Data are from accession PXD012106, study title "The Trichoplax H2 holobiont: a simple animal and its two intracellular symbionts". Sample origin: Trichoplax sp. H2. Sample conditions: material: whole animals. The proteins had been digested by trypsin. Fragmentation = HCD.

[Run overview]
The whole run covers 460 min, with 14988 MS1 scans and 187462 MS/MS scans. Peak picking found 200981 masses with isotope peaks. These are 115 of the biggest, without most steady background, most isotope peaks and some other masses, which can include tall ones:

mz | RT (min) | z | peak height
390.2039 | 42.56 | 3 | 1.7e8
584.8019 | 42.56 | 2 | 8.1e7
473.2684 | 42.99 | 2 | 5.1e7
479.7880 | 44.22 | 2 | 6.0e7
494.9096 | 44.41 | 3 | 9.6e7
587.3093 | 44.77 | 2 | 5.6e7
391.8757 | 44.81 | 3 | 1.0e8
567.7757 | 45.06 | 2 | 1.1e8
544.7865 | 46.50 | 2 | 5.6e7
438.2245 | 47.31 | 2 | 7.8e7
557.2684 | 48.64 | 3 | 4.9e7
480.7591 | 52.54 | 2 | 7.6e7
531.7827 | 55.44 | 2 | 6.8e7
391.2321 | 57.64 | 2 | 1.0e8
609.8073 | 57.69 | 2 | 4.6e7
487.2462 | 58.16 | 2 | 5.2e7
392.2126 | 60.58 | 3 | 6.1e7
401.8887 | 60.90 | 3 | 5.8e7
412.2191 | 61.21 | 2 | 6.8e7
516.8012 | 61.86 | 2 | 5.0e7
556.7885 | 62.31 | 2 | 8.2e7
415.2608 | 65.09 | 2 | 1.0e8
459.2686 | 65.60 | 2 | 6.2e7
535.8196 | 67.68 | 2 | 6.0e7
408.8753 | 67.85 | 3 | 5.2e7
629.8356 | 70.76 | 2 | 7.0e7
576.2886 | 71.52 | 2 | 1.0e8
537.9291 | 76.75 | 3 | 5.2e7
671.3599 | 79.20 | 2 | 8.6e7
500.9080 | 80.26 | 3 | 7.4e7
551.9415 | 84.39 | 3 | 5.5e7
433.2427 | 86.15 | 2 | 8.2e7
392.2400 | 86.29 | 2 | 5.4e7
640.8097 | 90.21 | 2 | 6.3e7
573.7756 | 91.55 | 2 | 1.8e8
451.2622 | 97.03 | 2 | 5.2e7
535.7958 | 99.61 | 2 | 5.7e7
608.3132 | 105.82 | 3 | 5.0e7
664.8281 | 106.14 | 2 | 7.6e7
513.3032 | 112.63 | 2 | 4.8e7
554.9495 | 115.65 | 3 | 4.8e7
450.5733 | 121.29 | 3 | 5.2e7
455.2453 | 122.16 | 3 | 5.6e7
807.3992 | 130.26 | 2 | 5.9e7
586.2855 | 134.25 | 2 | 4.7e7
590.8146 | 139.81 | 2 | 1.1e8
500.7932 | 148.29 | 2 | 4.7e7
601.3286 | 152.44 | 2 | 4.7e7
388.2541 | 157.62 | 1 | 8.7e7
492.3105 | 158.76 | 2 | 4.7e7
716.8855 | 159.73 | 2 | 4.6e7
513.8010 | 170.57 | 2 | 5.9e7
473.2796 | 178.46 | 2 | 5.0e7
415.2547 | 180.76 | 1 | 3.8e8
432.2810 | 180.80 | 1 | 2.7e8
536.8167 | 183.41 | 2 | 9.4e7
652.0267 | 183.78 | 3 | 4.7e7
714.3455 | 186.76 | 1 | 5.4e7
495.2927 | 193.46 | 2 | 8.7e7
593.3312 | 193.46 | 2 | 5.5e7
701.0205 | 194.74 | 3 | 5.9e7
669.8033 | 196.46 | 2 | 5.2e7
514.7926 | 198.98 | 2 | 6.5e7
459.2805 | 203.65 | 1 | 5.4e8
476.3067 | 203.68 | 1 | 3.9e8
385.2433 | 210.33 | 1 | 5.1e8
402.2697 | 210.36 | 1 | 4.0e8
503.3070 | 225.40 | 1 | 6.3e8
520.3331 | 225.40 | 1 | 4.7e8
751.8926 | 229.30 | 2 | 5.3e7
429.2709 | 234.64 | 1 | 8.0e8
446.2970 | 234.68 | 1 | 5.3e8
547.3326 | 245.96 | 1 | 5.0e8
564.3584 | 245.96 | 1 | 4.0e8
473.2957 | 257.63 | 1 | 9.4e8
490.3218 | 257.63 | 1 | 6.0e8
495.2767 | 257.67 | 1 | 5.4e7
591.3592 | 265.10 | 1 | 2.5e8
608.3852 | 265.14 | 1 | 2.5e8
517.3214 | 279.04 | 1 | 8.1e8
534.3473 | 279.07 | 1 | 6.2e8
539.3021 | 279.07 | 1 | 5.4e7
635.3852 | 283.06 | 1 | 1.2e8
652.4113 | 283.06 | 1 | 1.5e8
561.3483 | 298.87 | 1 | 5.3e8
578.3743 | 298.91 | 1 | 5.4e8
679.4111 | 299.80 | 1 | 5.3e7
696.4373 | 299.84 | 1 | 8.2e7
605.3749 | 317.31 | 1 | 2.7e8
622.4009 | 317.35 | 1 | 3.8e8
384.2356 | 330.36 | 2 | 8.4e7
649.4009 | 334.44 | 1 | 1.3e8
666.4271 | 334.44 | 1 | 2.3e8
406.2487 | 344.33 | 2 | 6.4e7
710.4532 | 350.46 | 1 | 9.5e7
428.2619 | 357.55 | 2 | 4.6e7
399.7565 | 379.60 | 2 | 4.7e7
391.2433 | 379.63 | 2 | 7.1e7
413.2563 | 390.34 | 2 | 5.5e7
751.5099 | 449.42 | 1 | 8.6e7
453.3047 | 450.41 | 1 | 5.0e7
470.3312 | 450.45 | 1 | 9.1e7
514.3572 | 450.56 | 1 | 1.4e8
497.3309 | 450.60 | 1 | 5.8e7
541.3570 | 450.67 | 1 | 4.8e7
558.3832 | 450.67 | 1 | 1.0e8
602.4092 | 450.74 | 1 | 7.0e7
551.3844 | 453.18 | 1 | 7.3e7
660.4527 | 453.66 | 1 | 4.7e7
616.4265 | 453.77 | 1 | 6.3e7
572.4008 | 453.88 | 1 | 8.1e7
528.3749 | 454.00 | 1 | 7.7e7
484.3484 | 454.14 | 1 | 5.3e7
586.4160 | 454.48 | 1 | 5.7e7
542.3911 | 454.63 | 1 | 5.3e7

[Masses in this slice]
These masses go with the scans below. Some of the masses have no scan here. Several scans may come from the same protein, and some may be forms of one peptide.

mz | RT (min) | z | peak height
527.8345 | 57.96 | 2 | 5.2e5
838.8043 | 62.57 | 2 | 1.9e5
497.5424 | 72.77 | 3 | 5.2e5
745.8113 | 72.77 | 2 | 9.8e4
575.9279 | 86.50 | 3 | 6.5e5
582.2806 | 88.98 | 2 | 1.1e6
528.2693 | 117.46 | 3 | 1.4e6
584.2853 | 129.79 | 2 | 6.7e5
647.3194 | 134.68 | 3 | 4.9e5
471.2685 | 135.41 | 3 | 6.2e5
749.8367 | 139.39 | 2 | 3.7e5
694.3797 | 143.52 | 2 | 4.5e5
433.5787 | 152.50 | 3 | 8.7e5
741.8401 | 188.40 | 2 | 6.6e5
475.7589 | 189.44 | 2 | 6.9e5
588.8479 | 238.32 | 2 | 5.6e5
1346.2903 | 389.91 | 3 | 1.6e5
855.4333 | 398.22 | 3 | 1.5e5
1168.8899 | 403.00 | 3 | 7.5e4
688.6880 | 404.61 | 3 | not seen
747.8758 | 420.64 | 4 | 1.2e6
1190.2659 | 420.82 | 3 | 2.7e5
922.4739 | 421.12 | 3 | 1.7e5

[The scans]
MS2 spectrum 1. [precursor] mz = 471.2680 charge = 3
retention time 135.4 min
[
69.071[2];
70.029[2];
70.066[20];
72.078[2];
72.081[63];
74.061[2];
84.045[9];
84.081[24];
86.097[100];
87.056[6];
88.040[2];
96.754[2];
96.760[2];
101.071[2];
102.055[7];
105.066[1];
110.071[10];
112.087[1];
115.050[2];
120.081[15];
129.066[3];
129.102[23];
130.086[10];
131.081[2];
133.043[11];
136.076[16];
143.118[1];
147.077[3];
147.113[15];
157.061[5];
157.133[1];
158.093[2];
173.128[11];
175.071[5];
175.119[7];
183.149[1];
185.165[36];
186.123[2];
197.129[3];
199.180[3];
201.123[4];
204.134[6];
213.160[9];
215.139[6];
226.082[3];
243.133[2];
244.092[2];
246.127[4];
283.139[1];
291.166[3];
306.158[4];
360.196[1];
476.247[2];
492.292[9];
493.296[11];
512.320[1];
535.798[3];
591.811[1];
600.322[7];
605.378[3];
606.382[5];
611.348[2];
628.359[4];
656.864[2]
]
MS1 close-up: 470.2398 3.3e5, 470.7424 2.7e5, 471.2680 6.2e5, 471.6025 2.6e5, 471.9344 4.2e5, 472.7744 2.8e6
Peptide call: VLELLRPDANSGK (high, 99%)
From: Splicing factor 3B subunit 3 (TRIADDRAFT_49802, B3RJF1, Trichoplax adhaerens)
Annotated peaks:
- 70.07: immonium P
- 72.08: immonium V
- 74.06: y1++
- 84.05: immonium E-H2O
- 84.08: immonium K-NH3
- 86.10: immonium L/I
- 87.06: immonium N
- 88.04: immonium D
- 102.06: immonium E
- 112.09: immonium R-NH3
- 129.10: y1-H2O
- 130.09: y1-NH3
- 147.11: y1
- 185.17: a2
- 186.12: y2-H2O
- 204.13: y2
- 213.16: b2
- 215.14: internal-LE-CO
- 243.13: internal-LE
- 291.17: y3
- 476.25: y5
- 512.32: internal-ELLR
- 535.80: y10++
- 591.81: y11-NH3++
- 600.32: y11++
- 656.86: y12++

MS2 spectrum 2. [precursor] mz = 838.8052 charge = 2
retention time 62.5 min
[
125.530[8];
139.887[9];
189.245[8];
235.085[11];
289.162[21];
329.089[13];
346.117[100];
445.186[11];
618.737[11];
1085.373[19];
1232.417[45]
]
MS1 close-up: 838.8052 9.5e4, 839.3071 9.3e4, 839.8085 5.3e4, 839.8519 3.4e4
Peptide call: C[Carbamidomethyl]GQVFC[Carbamidomethyl]NSC[Carbamidomethyl]C[Carbamidomethyl]DNR (fairly high, 90%)
From: FYVE-type domain-containing protein (TRIADDRAFT_62050, B3SCP5, Trichoplax adhaerens)
Annotated peaks:
- 289.16: y2
- 329.09: b3-NH3
- 346.12: b3
- 445.19: b4
- 1232.42: y9

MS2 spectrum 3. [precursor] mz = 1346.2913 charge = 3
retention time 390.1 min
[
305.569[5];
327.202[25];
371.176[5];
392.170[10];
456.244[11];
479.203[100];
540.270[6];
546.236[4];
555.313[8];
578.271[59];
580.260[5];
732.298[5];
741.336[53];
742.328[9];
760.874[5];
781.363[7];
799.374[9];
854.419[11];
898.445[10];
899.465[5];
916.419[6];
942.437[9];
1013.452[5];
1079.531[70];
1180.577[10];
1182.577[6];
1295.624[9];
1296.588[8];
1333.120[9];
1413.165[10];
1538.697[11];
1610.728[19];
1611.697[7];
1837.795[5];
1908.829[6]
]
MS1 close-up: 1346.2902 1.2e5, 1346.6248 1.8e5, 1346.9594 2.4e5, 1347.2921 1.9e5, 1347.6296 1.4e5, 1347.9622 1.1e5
Peptide call: NLVEVDEVDSLC[Carbamidomethyl]PITGC[Carbamidomethyl]QVADLANEDTPQLYVSC[Carbamidomethyl]GR (fairly high, 90%)
From: Splicing factor 3B subunit 3 (TRIADDRAFT_49802, B3RJF1, Trichoplax adhaerens)
Annotated peaks:
- 327.20: b3
- 371.18: y6++
- 392.17: y3
- 456.24: b4
- 479.20: y4
- 540.27: y9++
- 555.31: b5
- 578.27: y5
- 741.34: y6
- 781.36: b7-H2O
- 799.37: b7
- 854.42: y7
- 898.45: b8
- 1079.53: y9
- 1180.58: y10
- 1538.70: y13
- 1610.73: y29-H2O++

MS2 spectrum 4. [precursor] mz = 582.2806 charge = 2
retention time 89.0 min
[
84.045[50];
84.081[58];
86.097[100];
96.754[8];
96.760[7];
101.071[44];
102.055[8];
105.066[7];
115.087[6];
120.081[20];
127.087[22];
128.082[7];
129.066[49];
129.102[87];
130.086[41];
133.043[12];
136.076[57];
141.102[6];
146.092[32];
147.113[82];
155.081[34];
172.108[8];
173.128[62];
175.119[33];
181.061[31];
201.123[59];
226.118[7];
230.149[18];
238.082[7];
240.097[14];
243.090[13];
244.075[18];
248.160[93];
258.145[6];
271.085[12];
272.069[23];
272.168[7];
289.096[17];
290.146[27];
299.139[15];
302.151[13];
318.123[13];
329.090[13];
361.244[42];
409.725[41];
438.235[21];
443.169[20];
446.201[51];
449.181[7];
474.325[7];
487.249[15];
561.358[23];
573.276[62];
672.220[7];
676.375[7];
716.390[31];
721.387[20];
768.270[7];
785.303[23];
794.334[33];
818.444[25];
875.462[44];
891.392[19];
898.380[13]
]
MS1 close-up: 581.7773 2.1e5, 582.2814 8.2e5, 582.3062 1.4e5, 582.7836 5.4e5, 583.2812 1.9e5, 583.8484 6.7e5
Peptide call: QC[Carbamidomethyl]GPC[Carbamidomethyl]SIITK (high, 99%)
From: FYVE-type domain-containing protein (TRIADDRAFT_62050, B3SCP5, Trichoplax adhaerens)
Annotated peaks:
- 84.05: immonium Q-NH3
- 84.08: immonium K-NH3
- 86.10: immonium L/I
- 101.07: a1
- 127.09: internal-GP-CO
- 129.10: y1-H2O
- 130.09: y1-NH3
- 133.04: immonium C(cam)
- 147.11: y1
- 155.08: internal-GP
- 173.13: internal-SI-CO
- 201.12: internal-SI
- 230.15: y2-H2O
- 248.16: y2
- 271.09: b2-H2O
- 272.07: b2-NH3
- 289.10: b2
- 318.12: a3
- 329.09: b3-NH3
- 361.24: y3
- 409.73: y7++
- 438.24: y8++
- 443.17: b4
- 474.33: y4
- 561.36: y5
- 573.28: precursor-H2O++
- 672.22: b6-H2O
- 721.39: y6
- 785.30: b7-H2O
- 818.44: y7
- 875.46: y8
- 898.38: b8-H2O

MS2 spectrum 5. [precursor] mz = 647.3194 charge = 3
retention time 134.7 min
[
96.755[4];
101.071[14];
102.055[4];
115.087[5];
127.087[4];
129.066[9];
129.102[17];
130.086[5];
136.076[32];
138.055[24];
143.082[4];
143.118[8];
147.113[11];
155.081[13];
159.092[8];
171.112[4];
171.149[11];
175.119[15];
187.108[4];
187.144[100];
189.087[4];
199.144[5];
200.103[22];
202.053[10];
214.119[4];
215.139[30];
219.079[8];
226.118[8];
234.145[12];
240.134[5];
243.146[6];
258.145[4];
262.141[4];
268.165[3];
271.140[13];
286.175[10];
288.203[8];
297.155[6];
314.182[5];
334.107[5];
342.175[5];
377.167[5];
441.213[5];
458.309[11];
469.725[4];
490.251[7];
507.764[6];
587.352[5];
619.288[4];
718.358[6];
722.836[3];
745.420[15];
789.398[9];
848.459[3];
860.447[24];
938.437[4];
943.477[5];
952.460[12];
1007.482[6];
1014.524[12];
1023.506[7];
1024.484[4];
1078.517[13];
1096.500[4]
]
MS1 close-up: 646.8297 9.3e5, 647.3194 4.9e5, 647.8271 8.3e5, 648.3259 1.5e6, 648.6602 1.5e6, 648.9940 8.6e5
Peptide call: TFQQFPITEFPEVNDK (low, 55%)
From: GDP-Man:Man(3)GlcNAc(2)-PP-Dol alpha-1,2-mannosyltransferase (TRIADDRAFT_50291, B3RXU1, Trichoplax adhaerens), if the peptide is right
Annotated peaks:
- 101.07: immonium Q
- 102.06: immonium E
- 129.10: y1-H2O
- 130.09: y1-NH3
- 147.11: y1
- 262.14: y2
- 342.18: y6-H2O++
- 718.36: y12++
- 1078.52: y9

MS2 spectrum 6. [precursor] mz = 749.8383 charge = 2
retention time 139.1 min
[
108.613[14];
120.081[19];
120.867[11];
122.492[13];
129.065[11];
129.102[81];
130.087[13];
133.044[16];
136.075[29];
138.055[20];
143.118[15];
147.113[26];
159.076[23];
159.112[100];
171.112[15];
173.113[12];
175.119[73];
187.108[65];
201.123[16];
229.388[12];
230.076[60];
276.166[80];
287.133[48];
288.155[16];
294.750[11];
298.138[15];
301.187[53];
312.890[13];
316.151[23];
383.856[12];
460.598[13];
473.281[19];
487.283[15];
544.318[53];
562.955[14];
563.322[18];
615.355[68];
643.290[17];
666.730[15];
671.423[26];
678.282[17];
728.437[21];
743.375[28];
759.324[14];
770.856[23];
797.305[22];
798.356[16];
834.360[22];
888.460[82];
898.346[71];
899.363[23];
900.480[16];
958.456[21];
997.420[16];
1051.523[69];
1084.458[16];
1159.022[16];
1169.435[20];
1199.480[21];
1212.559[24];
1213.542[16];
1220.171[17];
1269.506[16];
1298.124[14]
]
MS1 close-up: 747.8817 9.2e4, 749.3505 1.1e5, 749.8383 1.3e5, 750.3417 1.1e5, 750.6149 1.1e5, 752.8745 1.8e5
Peptide call: SVLDSVTGDM[Oxidation]SDTR (high, 99%)
From: Splicing factor 3B subunit 3 (TRIADDRAFT_49802, B3RJF1, Trichoplax adhaerens)
Annotated peaks:
- 159.11: a2
- 175.12: y1
- 187.11: b2
- 276.17: y2
- 288.16: internal-SVT
- 298.14: internal-LDS-H2O
- 316.15: internal-LDS
- 797.31: y7
- 834.36: y8-CH4SO
- 898.35: y8
- 997.42: y9
- 1084.46: y10
- 1199.48: y11

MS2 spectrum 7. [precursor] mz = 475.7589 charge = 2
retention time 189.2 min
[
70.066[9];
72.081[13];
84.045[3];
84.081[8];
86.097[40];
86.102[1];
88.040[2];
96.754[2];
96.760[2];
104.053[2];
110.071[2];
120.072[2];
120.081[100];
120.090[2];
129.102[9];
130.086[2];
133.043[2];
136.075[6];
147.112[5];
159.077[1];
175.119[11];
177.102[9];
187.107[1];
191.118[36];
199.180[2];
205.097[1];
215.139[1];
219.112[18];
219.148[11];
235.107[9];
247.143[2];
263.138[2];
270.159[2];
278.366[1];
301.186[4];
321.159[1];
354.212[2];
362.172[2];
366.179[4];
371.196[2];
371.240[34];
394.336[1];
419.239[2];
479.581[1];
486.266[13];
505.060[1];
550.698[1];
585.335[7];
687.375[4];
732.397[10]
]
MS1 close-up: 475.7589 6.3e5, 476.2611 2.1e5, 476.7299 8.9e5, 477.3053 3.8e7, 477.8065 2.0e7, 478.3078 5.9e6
Peptide call: FAFVDPVR (high, 99%)
From: FYVE-type domain-containing protein (TRIADDRAFT_62050, B3SCP5, Trichoplax adhaerens)
Annotated peaks:
- 70.07: immonium P
- 72.08: immonium V
- 88.04: immonium D
- 120.08: immonium F
- 175.12: y1
- 191.12: a2
- 219.11: b2
- 219.15: internal-FV-CO
- 247.14: internal-FV
- 354.21: y3-NH3
- 362.17: internal-FVD
- 366.18: b3
- 371.24: y3
- 486.27: y4
- 585.34: y5
- 732.40: y6

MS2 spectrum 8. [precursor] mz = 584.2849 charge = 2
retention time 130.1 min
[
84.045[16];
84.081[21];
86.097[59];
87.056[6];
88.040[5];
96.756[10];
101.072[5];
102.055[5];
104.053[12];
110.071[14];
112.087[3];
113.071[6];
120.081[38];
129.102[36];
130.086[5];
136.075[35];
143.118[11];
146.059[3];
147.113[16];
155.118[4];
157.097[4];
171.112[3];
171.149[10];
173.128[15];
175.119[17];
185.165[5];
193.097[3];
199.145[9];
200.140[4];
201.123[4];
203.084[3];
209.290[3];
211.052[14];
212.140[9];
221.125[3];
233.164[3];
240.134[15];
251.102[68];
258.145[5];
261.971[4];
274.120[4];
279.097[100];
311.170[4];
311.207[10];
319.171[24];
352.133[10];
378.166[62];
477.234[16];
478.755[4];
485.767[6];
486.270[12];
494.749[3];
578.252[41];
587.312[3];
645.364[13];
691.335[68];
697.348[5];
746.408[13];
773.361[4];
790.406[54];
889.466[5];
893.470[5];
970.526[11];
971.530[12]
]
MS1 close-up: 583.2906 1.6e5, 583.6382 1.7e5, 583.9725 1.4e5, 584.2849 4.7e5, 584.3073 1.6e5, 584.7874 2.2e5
Peptide call: DYVVIGSDSGR (high, 99%)
From: Splicing factor 3B subunit 3 (TRIADDRAFT_49802, B3RJF1, Trichoplax adhaerens)
Annotated peaks:
- 86.10: immonium L/I
- 88.04: a1
- 112.09: immonium R-NH3
- 136.08: immonium Y
- 143.12: internal-IG-CO
- 171.11: internal-IG
- 171.15: internal-VV-CO
- 175.12: y1
- 199.15: internal-VV
- 240.13: internal-IGS-H2O
- 251.10: a2
- 258.15: internal-IGS
- 279.10: b2
- 319.17: y3
- 378.17: b3
- 477.23: b4
- 578.25: y6
- 691.34: y7
- 790.41: y8
- 889.47: y9

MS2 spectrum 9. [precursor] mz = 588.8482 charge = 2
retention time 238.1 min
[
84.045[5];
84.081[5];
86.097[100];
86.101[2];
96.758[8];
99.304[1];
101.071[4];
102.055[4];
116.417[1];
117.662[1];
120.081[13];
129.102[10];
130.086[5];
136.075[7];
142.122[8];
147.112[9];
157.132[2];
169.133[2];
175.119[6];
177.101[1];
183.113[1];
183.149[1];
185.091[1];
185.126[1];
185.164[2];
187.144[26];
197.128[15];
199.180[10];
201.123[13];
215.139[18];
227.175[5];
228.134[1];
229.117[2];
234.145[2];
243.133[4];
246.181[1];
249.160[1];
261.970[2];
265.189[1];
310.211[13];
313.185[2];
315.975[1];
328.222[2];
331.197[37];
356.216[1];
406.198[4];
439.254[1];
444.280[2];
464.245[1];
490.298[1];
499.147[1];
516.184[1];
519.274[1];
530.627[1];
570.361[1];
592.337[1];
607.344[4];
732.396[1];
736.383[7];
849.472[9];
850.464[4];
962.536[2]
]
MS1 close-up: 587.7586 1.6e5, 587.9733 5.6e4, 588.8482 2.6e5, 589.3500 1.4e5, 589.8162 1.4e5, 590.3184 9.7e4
Peptide call: ITILEYIPSK (high, 99%)
From: Splicing factor 3B subunit 3 (TRIADDRAFT_49802, B3RJF1, Trichoplax adhaerens)
Annotated peaks:
- 84.05: immonium E-H2O
- 84.08: immonium K-NH3
- 86.10: immonium L/I
- 102.06: immonium E
- 129.10: y1-H2O
- 130.09: y1-NH3
- 136.08: immonium Y
- 147.11: y1
- 185.09: internal-PS
- 187.14: a2
- 197.13: b2-H2O
- 199.18: internal-IL-CO
- 215.14: b2
- 227.18: internal-IL
- 234.15: y2
- 243.13: internal-LE
- 310.21: b3-H2O
- 313.19: y3-H2O
- 328.22: b3
- 331.20: y3
- 356.22: internal-ILE
- 406.20: internal-LEY
- 444.28: y4
- 607.34: y5
- 736.38: y6
- 849.47: y7

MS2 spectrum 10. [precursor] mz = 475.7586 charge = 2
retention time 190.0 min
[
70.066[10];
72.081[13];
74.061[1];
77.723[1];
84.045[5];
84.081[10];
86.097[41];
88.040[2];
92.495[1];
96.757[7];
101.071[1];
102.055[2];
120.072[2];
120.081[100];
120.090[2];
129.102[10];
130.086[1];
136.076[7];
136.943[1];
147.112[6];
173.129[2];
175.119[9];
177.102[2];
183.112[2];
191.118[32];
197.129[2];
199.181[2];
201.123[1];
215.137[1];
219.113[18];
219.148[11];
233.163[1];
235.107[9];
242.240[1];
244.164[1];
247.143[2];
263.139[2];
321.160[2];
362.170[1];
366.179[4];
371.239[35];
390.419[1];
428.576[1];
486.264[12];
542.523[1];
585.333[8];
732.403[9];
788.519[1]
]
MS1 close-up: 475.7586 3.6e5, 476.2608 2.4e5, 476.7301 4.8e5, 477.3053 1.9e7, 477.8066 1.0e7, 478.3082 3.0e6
The same precursor as scan 7. Recurring here: that scan's b2, b3, y1, y3, y4, y5 and y6.
Peptide call: FAFVDPVR (high, 99%)
From: FYVE-type domain-containing protein (TRIADDRAFT_62050, B3SCP5, Trichoplax adhaerens)
Annotated peaks:
- 70.07: immonium P
- 72.08: immonium V
- 88.04: immonium D
- 120.08: immonium F
- 175.12: y1
- 191.12: a2
- 197.13: internal-PV
- 219.11: b2
- 219.15: internal-FV-CO
- 247.14: internal-FV
- 362.17: internal-FVD
- 366.18: b3
- 371.24: y3
- 486.26: y4
- 585.33: y5
- 732.40: y6

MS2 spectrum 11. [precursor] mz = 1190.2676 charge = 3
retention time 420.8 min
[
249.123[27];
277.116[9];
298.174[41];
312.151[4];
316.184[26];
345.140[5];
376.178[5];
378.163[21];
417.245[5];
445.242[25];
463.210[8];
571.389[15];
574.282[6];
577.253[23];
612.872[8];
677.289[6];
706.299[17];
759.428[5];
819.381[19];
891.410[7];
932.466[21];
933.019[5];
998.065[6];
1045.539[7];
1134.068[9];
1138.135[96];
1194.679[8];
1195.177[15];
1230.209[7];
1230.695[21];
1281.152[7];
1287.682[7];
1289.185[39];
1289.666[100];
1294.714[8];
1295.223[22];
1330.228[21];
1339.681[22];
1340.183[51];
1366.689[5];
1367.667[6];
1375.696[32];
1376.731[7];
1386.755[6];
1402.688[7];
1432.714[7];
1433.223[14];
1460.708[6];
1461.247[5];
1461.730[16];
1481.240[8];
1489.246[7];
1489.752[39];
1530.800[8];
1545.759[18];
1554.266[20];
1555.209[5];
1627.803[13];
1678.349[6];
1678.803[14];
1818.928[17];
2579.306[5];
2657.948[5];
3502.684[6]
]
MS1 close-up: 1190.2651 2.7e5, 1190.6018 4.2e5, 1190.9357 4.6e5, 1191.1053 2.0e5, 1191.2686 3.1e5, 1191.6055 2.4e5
Peptide call: TITFEGGNATPVDSFTISSIKDLEILLENSNDK (fairly high, 90%)
From: FYVE-type domain-containing protein (TRIADDRAFT_62050, B3SCP5, Trichoplax adhaerens)
Annotated peaks:
- 298.17: b3-H2O
- 312.15: internal-PVD
- 316.18: b3
- 345.14: y6-NH3++
- 376.18: y3
- 378.16: internal-TFE
- 445.24: b4-H2O
- 463.21: y4
- 574.28: b5-H2O
- 577.25: y5
- 706.30: y6
- 819.38: y7
- 891.41: b9
- 932.47: y8
- 1045.54: y9
- 1287.68: y11
- 1289.19: y23++
- 1339.68: y24++
- 1340.18: y24++ iso1
- 1366.69: b26-H2O++
- 1375.70: b26++
- 1402.69: y12
- 1460.71: y27++
- 1489.25: y28++
- 1530.80: y13

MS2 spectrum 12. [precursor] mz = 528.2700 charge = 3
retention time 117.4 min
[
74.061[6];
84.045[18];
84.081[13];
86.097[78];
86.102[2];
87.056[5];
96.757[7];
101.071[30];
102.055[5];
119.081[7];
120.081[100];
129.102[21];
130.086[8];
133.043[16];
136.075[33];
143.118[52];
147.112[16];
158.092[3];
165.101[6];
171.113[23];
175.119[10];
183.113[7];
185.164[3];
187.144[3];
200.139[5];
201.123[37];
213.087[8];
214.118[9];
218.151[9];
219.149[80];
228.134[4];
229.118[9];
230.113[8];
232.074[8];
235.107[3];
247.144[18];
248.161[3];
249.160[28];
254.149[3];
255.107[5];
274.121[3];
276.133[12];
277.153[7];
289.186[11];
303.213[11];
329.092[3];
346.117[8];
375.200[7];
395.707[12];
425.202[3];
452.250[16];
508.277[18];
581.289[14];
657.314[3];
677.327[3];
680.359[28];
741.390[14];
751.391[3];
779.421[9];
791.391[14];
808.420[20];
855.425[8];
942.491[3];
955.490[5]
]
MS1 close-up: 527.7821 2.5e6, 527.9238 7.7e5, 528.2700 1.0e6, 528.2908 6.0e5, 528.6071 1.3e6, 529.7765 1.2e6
Peptide call: GLVNAC[Carbamidomethyl]INPDPEKR (fairly high, 90%)
From: NEK6-subfamily protein kinase (TRIADDRAFT_21160, B3RNZ2, Trichoplax adhaerens)
Annotated peaks:
- 84.05: immonium E-H2O
- 84.08: immonium K-NH3
- 86.10: immonium L/I
- 87.06: immonium N
- 102.06: immonium E
- 133.04: immonium C(cam)
- 143.12: a2
- 158.09: y1-NH3
- 171.11: b2
- 175.12: y1
- 303.21: y2
- 346.12: internal-NAC[Carbamidomethyl]
- 657.31: y11++
- 741.39: y6
- 855.43: y7
Another precursor seems to contribute: VFQVEYAAK, charge 2, m/z 527.78; its peaks: y1 147.11, y2 218.15, b2 247.14, y3 289.19, b3 375.20, y4 452.25, y5 581.29, y6 680.36, y7 808.42, y8 955.49

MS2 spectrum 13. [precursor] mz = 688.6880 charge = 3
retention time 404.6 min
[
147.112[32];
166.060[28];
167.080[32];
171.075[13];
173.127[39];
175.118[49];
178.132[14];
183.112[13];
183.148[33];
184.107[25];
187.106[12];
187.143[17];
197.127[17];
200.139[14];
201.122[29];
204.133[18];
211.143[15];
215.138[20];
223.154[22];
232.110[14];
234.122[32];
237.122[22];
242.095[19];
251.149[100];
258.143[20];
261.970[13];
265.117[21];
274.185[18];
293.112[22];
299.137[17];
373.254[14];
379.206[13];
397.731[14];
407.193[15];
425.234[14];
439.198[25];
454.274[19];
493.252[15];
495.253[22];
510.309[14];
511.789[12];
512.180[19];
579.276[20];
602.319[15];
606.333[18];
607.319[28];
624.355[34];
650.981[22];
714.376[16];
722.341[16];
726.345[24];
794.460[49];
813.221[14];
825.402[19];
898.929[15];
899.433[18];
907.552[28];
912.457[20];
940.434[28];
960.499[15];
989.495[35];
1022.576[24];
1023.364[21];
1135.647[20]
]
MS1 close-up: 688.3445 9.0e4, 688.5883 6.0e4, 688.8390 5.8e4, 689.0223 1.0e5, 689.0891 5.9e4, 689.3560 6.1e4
Peptide call: QMLTYYELDLGLNHVVR (high, 99%)
From: Splicing factor 3B subunit 3 (TRIADDRAFT_49802, B3RJF1, Trichoplax adhaerens)
Annotated peaks:
- 175.12: y1
- 232.11: a2
- 242.10: b2-H2O
- 274.19: y2
- 373.25: y3
- 397.73: y7++
- 454.27: y8++
- 510.31: y4
- 511.79: y9++
- 602.32: y15+++
- 624.36: y5
- 714.38: y12++
- 794.46: y7
- 907.55: y8
- 1022.58: y9
- 1135.65: y10

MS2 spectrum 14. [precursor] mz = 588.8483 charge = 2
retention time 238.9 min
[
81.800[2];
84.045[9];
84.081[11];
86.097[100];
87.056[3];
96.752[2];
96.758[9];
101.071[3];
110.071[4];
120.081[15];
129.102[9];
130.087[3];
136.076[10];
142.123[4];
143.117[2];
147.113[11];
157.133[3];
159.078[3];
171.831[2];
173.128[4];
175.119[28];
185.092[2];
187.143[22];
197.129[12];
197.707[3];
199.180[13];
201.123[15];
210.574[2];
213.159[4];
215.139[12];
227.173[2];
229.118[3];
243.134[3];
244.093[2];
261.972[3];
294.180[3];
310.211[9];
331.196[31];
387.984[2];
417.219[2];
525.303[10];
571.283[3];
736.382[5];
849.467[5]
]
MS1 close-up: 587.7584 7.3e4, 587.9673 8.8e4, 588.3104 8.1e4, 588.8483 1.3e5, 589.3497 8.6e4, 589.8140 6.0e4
Same precursor as scan 9. The peaks in common include that scan's b2, y1, y3, y6 and y7.
Peptide call: ITILEYIPSK (high, 99%)
From: Splicing factor 3B subunit 3 (TRIADDRAFT_49802, B3RJF1, Trichoplax adhaerens)
Annotated peaks:
- 84.05: immonium E-H2O
- 84.08: immonium K-NH3
- 86.10: immonium L/I
- 129.10: y1-H2O
- 130.09: y1-NH3
- 136.08: immonium Y
- 147.11: y1
- 185.09: internal-PS
- 187.14: a2
- 197.13: b2-H2O
- 199.18: internal-IL-CO
- 215.14: b2
- 227.17: internal-IL
- 243.13: internal-LE
- 310.21: b3-H2O
- 331.20: y3
- 736.38: y6
- 849.47: y7

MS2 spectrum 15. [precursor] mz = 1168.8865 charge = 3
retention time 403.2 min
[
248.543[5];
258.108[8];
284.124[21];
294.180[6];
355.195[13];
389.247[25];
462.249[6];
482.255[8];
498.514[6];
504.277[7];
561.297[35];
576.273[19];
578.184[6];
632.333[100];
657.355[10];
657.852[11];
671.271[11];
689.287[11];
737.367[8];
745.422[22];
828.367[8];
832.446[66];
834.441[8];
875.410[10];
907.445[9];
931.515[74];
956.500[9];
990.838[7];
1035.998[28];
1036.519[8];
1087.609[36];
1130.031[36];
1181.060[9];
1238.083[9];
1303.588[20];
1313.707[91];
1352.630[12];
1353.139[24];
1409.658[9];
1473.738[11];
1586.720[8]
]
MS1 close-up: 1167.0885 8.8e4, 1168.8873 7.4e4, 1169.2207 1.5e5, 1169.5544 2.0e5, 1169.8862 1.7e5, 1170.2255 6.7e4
Peptide call: LTPLSYDALDYASGFSSDQC[Carbamidomethyl]PEGVVSIAGDTLR (fairly high, 90%)
From: Splicing factor 3B subunit 3 (TRIADDRAFT_49802, B3RJF1, Trichoplax adhaerens)
Annotated peaks:
- 284.12: internal-PEG
- 294.18: b3-H2O
- 389.25: y3
- 504.28: y4
- 561.30: y5
- 632.33: y6
- 657.36: y13++
- 657.85: y13++ iso1
- 737.37: y14++
- 745.42: y7
- 832.45: y8
- 931.52: y9
- 956.50: b9-H2O
- 1087.61: y11
- 1313.71: y13
- 1473.74: y14

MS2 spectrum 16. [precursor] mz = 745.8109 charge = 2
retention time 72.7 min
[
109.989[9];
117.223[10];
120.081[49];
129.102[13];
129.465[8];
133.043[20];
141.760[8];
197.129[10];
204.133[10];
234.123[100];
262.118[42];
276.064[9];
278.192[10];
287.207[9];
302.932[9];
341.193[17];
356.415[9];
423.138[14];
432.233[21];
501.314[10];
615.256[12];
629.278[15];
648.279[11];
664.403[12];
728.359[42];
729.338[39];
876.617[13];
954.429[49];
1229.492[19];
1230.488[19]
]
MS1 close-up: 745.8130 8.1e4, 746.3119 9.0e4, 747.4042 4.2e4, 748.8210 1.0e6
Peptide call: NFC[Carbamidomethyl]DPDLC[Carbamidomethyl]QHGK (fairly high, 90%)
From: EGF-like domain-containing protein (TRIADDRAFT_63477, B3RK62, Trichoplax adhaerens)
Annotated peaks:
- 120.08: immonium F
- 129.10: y1-H2O
- 133.04: immonium C(cam)
- 204.13: y2
- 234.12: a2
- 262.12: b2
- 276.06: internal-C[Carbamidomethyl]D
- 341.19: y3
- 615.26: y10++
- 629.28: y5
- 954.43: y8
- 1229.49: y10
- 1230.49: y10 iso1

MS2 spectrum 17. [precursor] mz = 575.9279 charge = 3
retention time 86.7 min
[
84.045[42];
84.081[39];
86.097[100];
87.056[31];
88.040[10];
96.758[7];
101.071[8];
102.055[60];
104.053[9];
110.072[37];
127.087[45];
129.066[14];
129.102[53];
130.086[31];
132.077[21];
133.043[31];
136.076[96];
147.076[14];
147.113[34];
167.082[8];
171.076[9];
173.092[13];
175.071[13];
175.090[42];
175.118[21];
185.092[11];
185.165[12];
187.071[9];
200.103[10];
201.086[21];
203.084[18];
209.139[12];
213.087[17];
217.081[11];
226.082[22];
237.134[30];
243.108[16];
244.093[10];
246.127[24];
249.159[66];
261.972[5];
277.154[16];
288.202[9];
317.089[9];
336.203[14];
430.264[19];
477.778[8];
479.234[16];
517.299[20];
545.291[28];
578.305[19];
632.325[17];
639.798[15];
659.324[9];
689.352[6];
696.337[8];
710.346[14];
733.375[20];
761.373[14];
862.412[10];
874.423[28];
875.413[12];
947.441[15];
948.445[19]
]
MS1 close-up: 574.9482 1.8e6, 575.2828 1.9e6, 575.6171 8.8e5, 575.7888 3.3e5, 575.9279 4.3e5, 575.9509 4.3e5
Peptide call: SSC[Carbamidomethyl]ITC[Carbamidomethyl]AVHGNFSGTK (fairly high, 90%)
From: Splicing factor 3B subunit 3 (TRIADDRAFT_49802, B3RJF1, Trichoplax adhaerens)
Annotated peaks:
- 84.08: immonium K-NH3
- 86.10: immonium L/I
- 87.06: immonium N
- 110.07: immonium H
- 129.10: y1-H2O
- 130.09: y1-NH3
- 133.04: immonium C(cam)
- 147.08: a2
- 147.11: y1
- 175.07: b2
- 317.09: b3-H2O
- 639.80: y12++
- 696.34: y13++
- 710.35: y7
Another precursor seems to contribute: NQVHVPDAETDSPSVK, charge 3, m/z 574.95; its peaks: b2 243.11, y4 430.26, b4 479.23, y5 517.30, b5 578.31, y6 632.33, y7 733.38, y8 862.41

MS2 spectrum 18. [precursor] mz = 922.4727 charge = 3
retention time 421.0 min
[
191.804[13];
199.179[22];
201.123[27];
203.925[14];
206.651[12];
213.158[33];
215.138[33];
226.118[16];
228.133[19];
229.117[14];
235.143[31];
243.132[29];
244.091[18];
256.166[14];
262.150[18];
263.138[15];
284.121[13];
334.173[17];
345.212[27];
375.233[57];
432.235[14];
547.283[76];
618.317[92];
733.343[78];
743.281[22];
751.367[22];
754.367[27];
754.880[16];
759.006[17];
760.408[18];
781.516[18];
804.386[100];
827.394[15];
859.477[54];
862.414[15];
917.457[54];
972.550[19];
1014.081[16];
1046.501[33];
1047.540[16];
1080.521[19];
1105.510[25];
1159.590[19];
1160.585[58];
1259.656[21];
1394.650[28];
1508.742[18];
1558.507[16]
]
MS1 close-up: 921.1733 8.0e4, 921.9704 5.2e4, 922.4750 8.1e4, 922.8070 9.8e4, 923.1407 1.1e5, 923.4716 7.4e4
Peptide call: YVASFIENNELNIVLELADAGDLSR (high, 99%)
From: NEK6-subfamily protein kinase (TRIADDRAFT_21160, B3RNZ2, Trichoplax adhaerens)
Annotated peaks:
- 201.12: internal-LS
- 213.16: internal-IV
- 215.14: internal-IE-CO
- 228.13: internal-LN
- 229.12: internal-DL
- 235.14: a2
- 243.13: internal-IE
- 244.09: internal-EN
- 262.15: y2
- 263.14: b2
- 334.17: b3
- 375.23: y3
- 547.28: y5
- 618.32: y6
- 733.34: y7
- 804.39: y8
- 917.46: y9
- 1046.50: y10
- 1159.59: y11
- 1394.65: b12

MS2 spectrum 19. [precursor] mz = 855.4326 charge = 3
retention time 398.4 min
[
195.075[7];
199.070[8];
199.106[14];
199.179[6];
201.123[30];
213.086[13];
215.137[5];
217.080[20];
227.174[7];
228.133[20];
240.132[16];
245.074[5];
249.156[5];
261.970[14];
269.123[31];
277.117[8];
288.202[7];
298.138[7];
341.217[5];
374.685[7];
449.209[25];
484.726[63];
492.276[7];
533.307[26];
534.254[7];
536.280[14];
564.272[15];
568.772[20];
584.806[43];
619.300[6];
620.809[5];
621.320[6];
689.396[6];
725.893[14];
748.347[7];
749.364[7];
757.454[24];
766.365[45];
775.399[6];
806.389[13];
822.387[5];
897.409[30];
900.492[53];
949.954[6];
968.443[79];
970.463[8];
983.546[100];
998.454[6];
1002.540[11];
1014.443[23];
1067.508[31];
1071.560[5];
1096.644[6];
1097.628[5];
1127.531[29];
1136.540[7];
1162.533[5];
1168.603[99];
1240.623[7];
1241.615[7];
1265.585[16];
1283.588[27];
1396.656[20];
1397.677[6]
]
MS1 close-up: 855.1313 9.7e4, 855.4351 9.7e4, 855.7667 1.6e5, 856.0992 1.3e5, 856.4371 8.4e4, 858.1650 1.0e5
Peptide call: HGLEVTEMAVSELPGNPNGVWTVK (fairly high, 90%)
From: Splicing factor 3B subunit 3 (TRIADDRAFT_49802, B3RJF1, Trichoplax adhaerens)
Annotated peaks:
- 199.07: internal-SE-H2O
- 201.12: internal-VT
- 217.08: internal-SE
- 269.12: internal-PGN
- 374.69: b7-H2O++
- 449.21: b8++
- 484.73: b9++
- 533.31: y4
- 534.25: b10++
- 536.28: b5
- 568.77: b11-H2O++
- 584.81: y11++
- 689.40: y6
- 748.35: b7-H2O
- 766.37: b7
- 897.41: b8
- 900.49: y8
- 968.44: b9
- 1067.51: b10
- 1071.56: y10
- 1136.54: b11-H2O
- 1168.60: y11
- 1265.59: b12-H2O
- 1283.59: b12
- 1396.66: b13

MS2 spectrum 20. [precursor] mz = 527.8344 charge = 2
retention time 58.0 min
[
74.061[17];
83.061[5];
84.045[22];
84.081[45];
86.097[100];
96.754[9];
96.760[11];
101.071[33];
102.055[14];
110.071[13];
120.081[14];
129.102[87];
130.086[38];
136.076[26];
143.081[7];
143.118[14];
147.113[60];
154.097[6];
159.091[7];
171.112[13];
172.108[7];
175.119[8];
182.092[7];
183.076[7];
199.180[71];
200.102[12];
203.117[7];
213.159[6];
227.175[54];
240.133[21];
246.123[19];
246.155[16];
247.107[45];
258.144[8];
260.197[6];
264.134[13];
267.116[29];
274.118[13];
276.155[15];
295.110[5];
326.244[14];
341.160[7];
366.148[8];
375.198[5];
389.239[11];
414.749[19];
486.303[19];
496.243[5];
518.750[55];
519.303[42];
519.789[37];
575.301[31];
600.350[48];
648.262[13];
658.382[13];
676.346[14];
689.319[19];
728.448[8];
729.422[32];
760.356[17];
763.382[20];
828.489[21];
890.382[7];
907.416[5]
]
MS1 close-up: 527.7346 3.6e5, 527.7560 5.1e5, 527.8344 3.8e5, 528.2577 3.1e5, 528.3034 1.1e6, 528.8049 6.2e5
Peptide call: LLVAATPNKK (high, 99%)
From: FYVE-type domain-containing protein (TRIADDRAFT_62050, B3SCP5, Trichoplax adhaerens)
Annotated peaks:
- 74.06: immonium T
- 84.08: immonium K-NH3
- 86.10: immonium L/I
- 129.10: y1-H2O
- 130.09: y1-NH3
- 147.11: y1
- 199.18: a2
- 227.18: b2
- 326.24: b3
- 414.75: y8++
- 486.30: y4
- 658.38: y6
- 729.42: y7
- 828.49: y8

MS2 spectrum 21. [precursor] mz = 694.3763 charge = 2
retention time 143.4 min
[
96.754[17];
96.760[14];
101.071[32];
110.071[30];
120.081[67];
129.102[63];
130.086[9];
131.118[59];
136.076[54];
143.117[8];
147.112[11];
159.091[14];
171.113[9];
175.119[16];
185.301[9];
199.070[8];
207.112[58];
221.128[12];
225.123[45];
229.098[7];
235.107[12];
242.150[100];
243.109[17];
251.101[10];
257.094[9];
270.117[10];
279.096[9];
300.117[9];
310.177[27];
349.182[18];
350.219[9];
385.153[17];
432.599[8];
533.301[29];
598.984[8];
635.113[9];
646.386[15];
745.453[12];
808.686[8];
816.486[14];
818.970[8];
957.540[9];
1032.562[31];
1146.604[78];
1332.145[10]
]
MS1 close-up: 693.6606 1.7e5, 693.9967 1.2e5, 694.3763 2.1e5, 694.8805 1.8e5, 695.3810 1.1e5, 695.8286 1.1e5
Peptide call: IQNSEAVLAISSR (fairly high, 90%)
From: Splicing factor 3B subunit 3 (TRIADDRAFT_49802, B3RJF1, Trichoplax adhaerens)
Annotated peaks:
- 101.07: immonium Q
- 175.12: y1
- 225.12: b2-NH3
- 242.15: b2
- 349.18: y3
- 533.30: y5
- 646.39: y6
- 745.45: y7
- 816.49: y8
- 1032.56: y10
- 1146.60: y11

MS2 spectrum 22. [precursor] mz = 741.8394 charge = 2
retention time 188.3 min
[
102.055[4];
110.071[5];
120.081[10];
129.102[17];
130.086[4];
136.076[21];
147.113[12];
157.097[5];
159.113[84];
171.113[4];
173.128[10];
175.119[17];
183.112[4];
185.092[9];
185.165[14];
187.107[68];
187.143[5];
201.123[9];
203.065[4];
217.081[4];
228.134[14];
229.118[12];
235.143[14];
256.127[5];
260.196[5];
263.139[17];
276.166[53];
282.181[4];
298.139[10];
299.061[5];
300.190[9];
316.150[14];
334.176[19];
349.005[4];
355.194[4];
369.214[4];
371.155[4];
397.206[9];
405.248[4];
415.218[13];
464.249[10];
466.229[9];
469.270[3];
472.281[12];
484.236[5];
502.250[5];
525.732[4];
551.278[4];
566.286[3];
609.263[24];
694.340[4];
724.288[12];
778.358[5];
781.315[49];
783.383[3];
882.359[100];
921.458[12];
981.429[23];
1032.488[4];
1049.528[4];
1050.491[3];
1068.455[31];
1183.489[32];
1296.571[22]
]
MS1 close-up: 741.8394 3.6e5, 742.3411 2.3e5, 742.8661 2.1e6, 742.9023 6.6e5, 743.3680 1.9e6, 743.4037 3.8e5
Relative to scan 6, this peptide measures about 16.00 Da lighter. The peaks in common include that scan's b2, y1 and y2. Moved by the same mass: that scan's y7 to 781.32, y8 to 882.36, y9 to 981.43, y10 to 1068.46, y11 to 1183.49.
Peptide call: SVLDSVTGDMSDTR (high, 99%)
From: Splicing factor 3B subunit 3 (TRIADDRAFT_49802, B3RJF1, Trichoplax adhaerens)
Annotated peaks:
- 159.11: a2
- 173.13: internal-VT-CO
- 175.12: y1
- 183.11: internal-VT-H2O
- 187.11: b2
- 201.12: internal-VT
- 203.07: internal-DS
- 217.08: internal-DT
- 229.12: internal-LD
- 276.17: y2
- 282.18: b3-H2O
- 298.14: internal-LDS-H2O
- 300.19: b3
- 316.15: internal-LDS
- 397.21: b4-H2O
- 415.22: b4
- 484.24: b5-H2O
- 502.25: b5
- 525.73: y10-H2O++
- 609.26: y5
- 724.29: y6
- 781.32: y7
- 882.36: y8
- 981.43: y9
- 1068.46: y10
- 1183.49: y11
- 1296.57: y12

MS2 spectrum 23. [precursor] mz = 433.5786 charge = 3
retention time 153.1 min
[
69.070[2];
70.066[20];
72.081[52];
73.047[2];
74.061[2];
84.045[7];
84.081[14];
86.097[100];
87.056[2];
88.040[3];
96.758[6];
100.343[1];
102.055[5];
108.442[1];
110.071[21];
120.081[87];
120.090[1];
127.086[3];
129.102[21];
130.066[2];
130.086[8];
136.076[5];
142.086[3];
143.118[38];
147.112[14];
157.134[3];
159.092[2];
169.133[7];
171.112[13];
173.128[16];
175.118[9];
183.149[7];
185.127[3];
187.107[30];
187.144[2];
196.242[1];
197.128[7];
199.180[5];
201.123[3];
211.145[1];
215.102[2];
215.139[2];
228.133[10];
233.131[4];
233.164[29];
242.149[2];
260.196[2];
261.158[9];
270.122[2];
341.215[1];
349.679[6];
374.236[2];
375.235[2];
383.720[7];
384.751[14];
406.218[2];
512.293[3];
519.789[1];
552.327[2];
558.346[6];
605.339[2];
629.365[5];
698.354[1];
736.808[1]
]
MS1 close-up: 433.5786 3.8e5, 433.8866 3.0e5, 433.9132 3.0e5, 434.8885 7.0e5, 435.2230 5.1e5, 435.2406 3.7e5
Peptide call: FLAVGLADHTVR (fairly high, 95%)
From: Splicing factor 3B subunit 3 (TRIADDRAFT_49802, B3RJF1, Trichoplax adhaerens)
Annotated peaks:
- 72.08: immonium V
- 74.06: immonium T
- 86.10: immonium L/I
- 88.04: immonium D
- 110.07: immonium H
- 120.08: immonium F
- 143.12: internal-AV-CO
- 157.13: internal-LA-CO
- 171.11: internal-AV
- 173.13: internal-TV-CO
- 175.12: y1
- 185.13: internal-LA
- 201.12: internal-TV
- 228.13: internal-AVG
- 233.16: a2
- 242.15: internal-GLA
- 261.16: b2
- 341.22: internal-LAVG
- 349.68: y6++
- 375.24: y3
- 406.22: y7++
- 512.29: y4
- 519.79: y10++
- 698.35: y6

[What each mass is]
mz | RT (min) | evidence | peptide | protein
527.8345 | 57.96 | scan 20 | LLVAATPNKK | FYVE-type domain-containing protein (B3SCP5)
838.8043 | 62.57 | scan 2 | C[Carbamidomethyl]GQVFC[Carbamidomethyl]NSC[Carbamidomethyl]C[Carbamidomethyl]DNR | FYVE-type domain-containing protein (B3SCP5)
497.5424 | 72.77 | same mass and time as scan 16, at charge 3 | NFC[Carbamidomethyl]DPDLC[Carbamidomethyl]QHGK | EGF-like domain-containing protein (B3RK62)
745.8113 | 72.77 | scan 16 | NFC[Carbamidomethyl]DPDLC[Carbamidomethyl]QHGK | EGF-like domain-containing protein (B3RK62)
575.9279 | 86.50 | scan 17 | SSC[Carbamidomethyl]ITC[Carbamidomethyl]AVHGNFSGTK | Splicing factor 3B subunit 3 (B3RJF1)
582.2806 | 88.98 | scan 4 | QC[Carbamidomethyl]GPC[Carbamidomethyl]SIITK | FYVE-type domain-containing protein (B3SCP5)
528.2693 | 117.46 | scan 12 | GLVNAC[Carbamidomethyl]INPDPEKR | NEK6-subfamily protein kinase (B3RNZ2)
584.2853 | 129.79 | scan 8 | DYVVIGSDSGR | Splicing factor 3B subunit 3 (B3RJF1)
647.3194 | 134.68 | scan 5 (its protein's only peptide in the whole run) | TFQQFPITEFPEVNDK (uncertain) | GDP-Man:Man(3)GlcNAc(2)-PP-Dol alpha-1,2-mannosyltransferase (B3RXU1), if the peptide is right (rests on one peptide)
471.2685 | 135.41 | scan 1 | VLELLRPDANSGK | Splicing factor 3B subunit 3 (B3RJF1)
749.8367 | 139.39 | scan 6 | SVLDSVTGDM[Oxidation]SDTR | Splicing factor 3B subunit 3 (B3RJF1)
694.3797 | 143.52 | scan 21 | IQNSEAVLAISSR | Splicing factor 3B subunit 3 (B3RJF1)
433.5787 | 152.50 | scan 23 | FLAVGLADHTVR | Splicing factor 3B subunit 3 (B3RJF1)
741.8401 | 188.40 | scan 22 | SVLDSVTGDMSDTR | Splicing factor 3B subunit 3 (B3RJF1)
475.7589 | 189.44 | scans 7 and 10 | FAFVDPVR | FYVE-type domain-containing protein (B3SCP5)
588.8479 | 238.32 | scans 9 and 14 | ITILEYIPSK | Splicing factor 3B subunit 3 (B3RJF1)
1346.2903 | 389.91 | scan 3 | NLVEVDEVDSLC[Carbamidomethyl]PITGC[Carbamidomethyl]QVADLANEDTPQLYVSC[Carbamidomethyl]GR | Splicing factor 3B subunit 3 (B3RJF1)
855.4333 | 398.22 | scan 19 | HGLEVTEMAVSELPGNPNGVWTVK | Splicing factor 3B subunit 3 (B3RJF1)
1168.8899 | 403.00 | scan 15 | LTPLSYDALDYASGFSSDQC[Carbamidomethyl]PEGVVSIAGDTLR | Splicing factor 3B subunit 3 (B3RJF1)
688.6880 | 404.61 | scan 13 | QMLTYYELDLGLNHVVR | Splicing factor 3B subunit 3 (B3RJF1)
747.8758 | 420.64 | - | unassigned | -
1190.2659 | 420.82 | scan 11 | TITFEGGNATPVDSFTISSIKDLEILLENSNDK | FYVE-type domain-containing protein (B3SCP5)
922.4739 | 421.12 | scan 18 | YVASFIENNELNIVLELADAGDLSR | NEK6-subfamily protein kinase (B3RNZ2)

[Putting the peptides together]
- Scans 1, 3, 6, 8, 9, 13, 14, 15, 17, 19, 21, 22 and 23: 11 peptides of Splicing factor 3B subunit 3 (TRIADDRAFT_49802, B3RJF1, Trichoplax adhaerens). These scans cover residues 11-26, 37-49, 76-96, 206-222, 394-429, 440-463, 604-615, 675-688, 704-716 and 729-761 of its 1208 residues.
- Scans 2, 4, 7, 10, 11 and 20: 5 peptides of FYVE-type domain-containing protein (TRIADDRAFT_62050, B3SCP5, Trichoplax adhaerens). These scans cover residues 14-26, 32-49, 93-125 and 148-157 of its 175 residues.
- Scans 12 and 18: 2 peptides of NEK6-subfamily protein kinase (TRIADDRAFT_21160, B3RNZ2, Trichoplax adhaerens). These scans cover residues 86-110 and 258-271 of its 295 residues.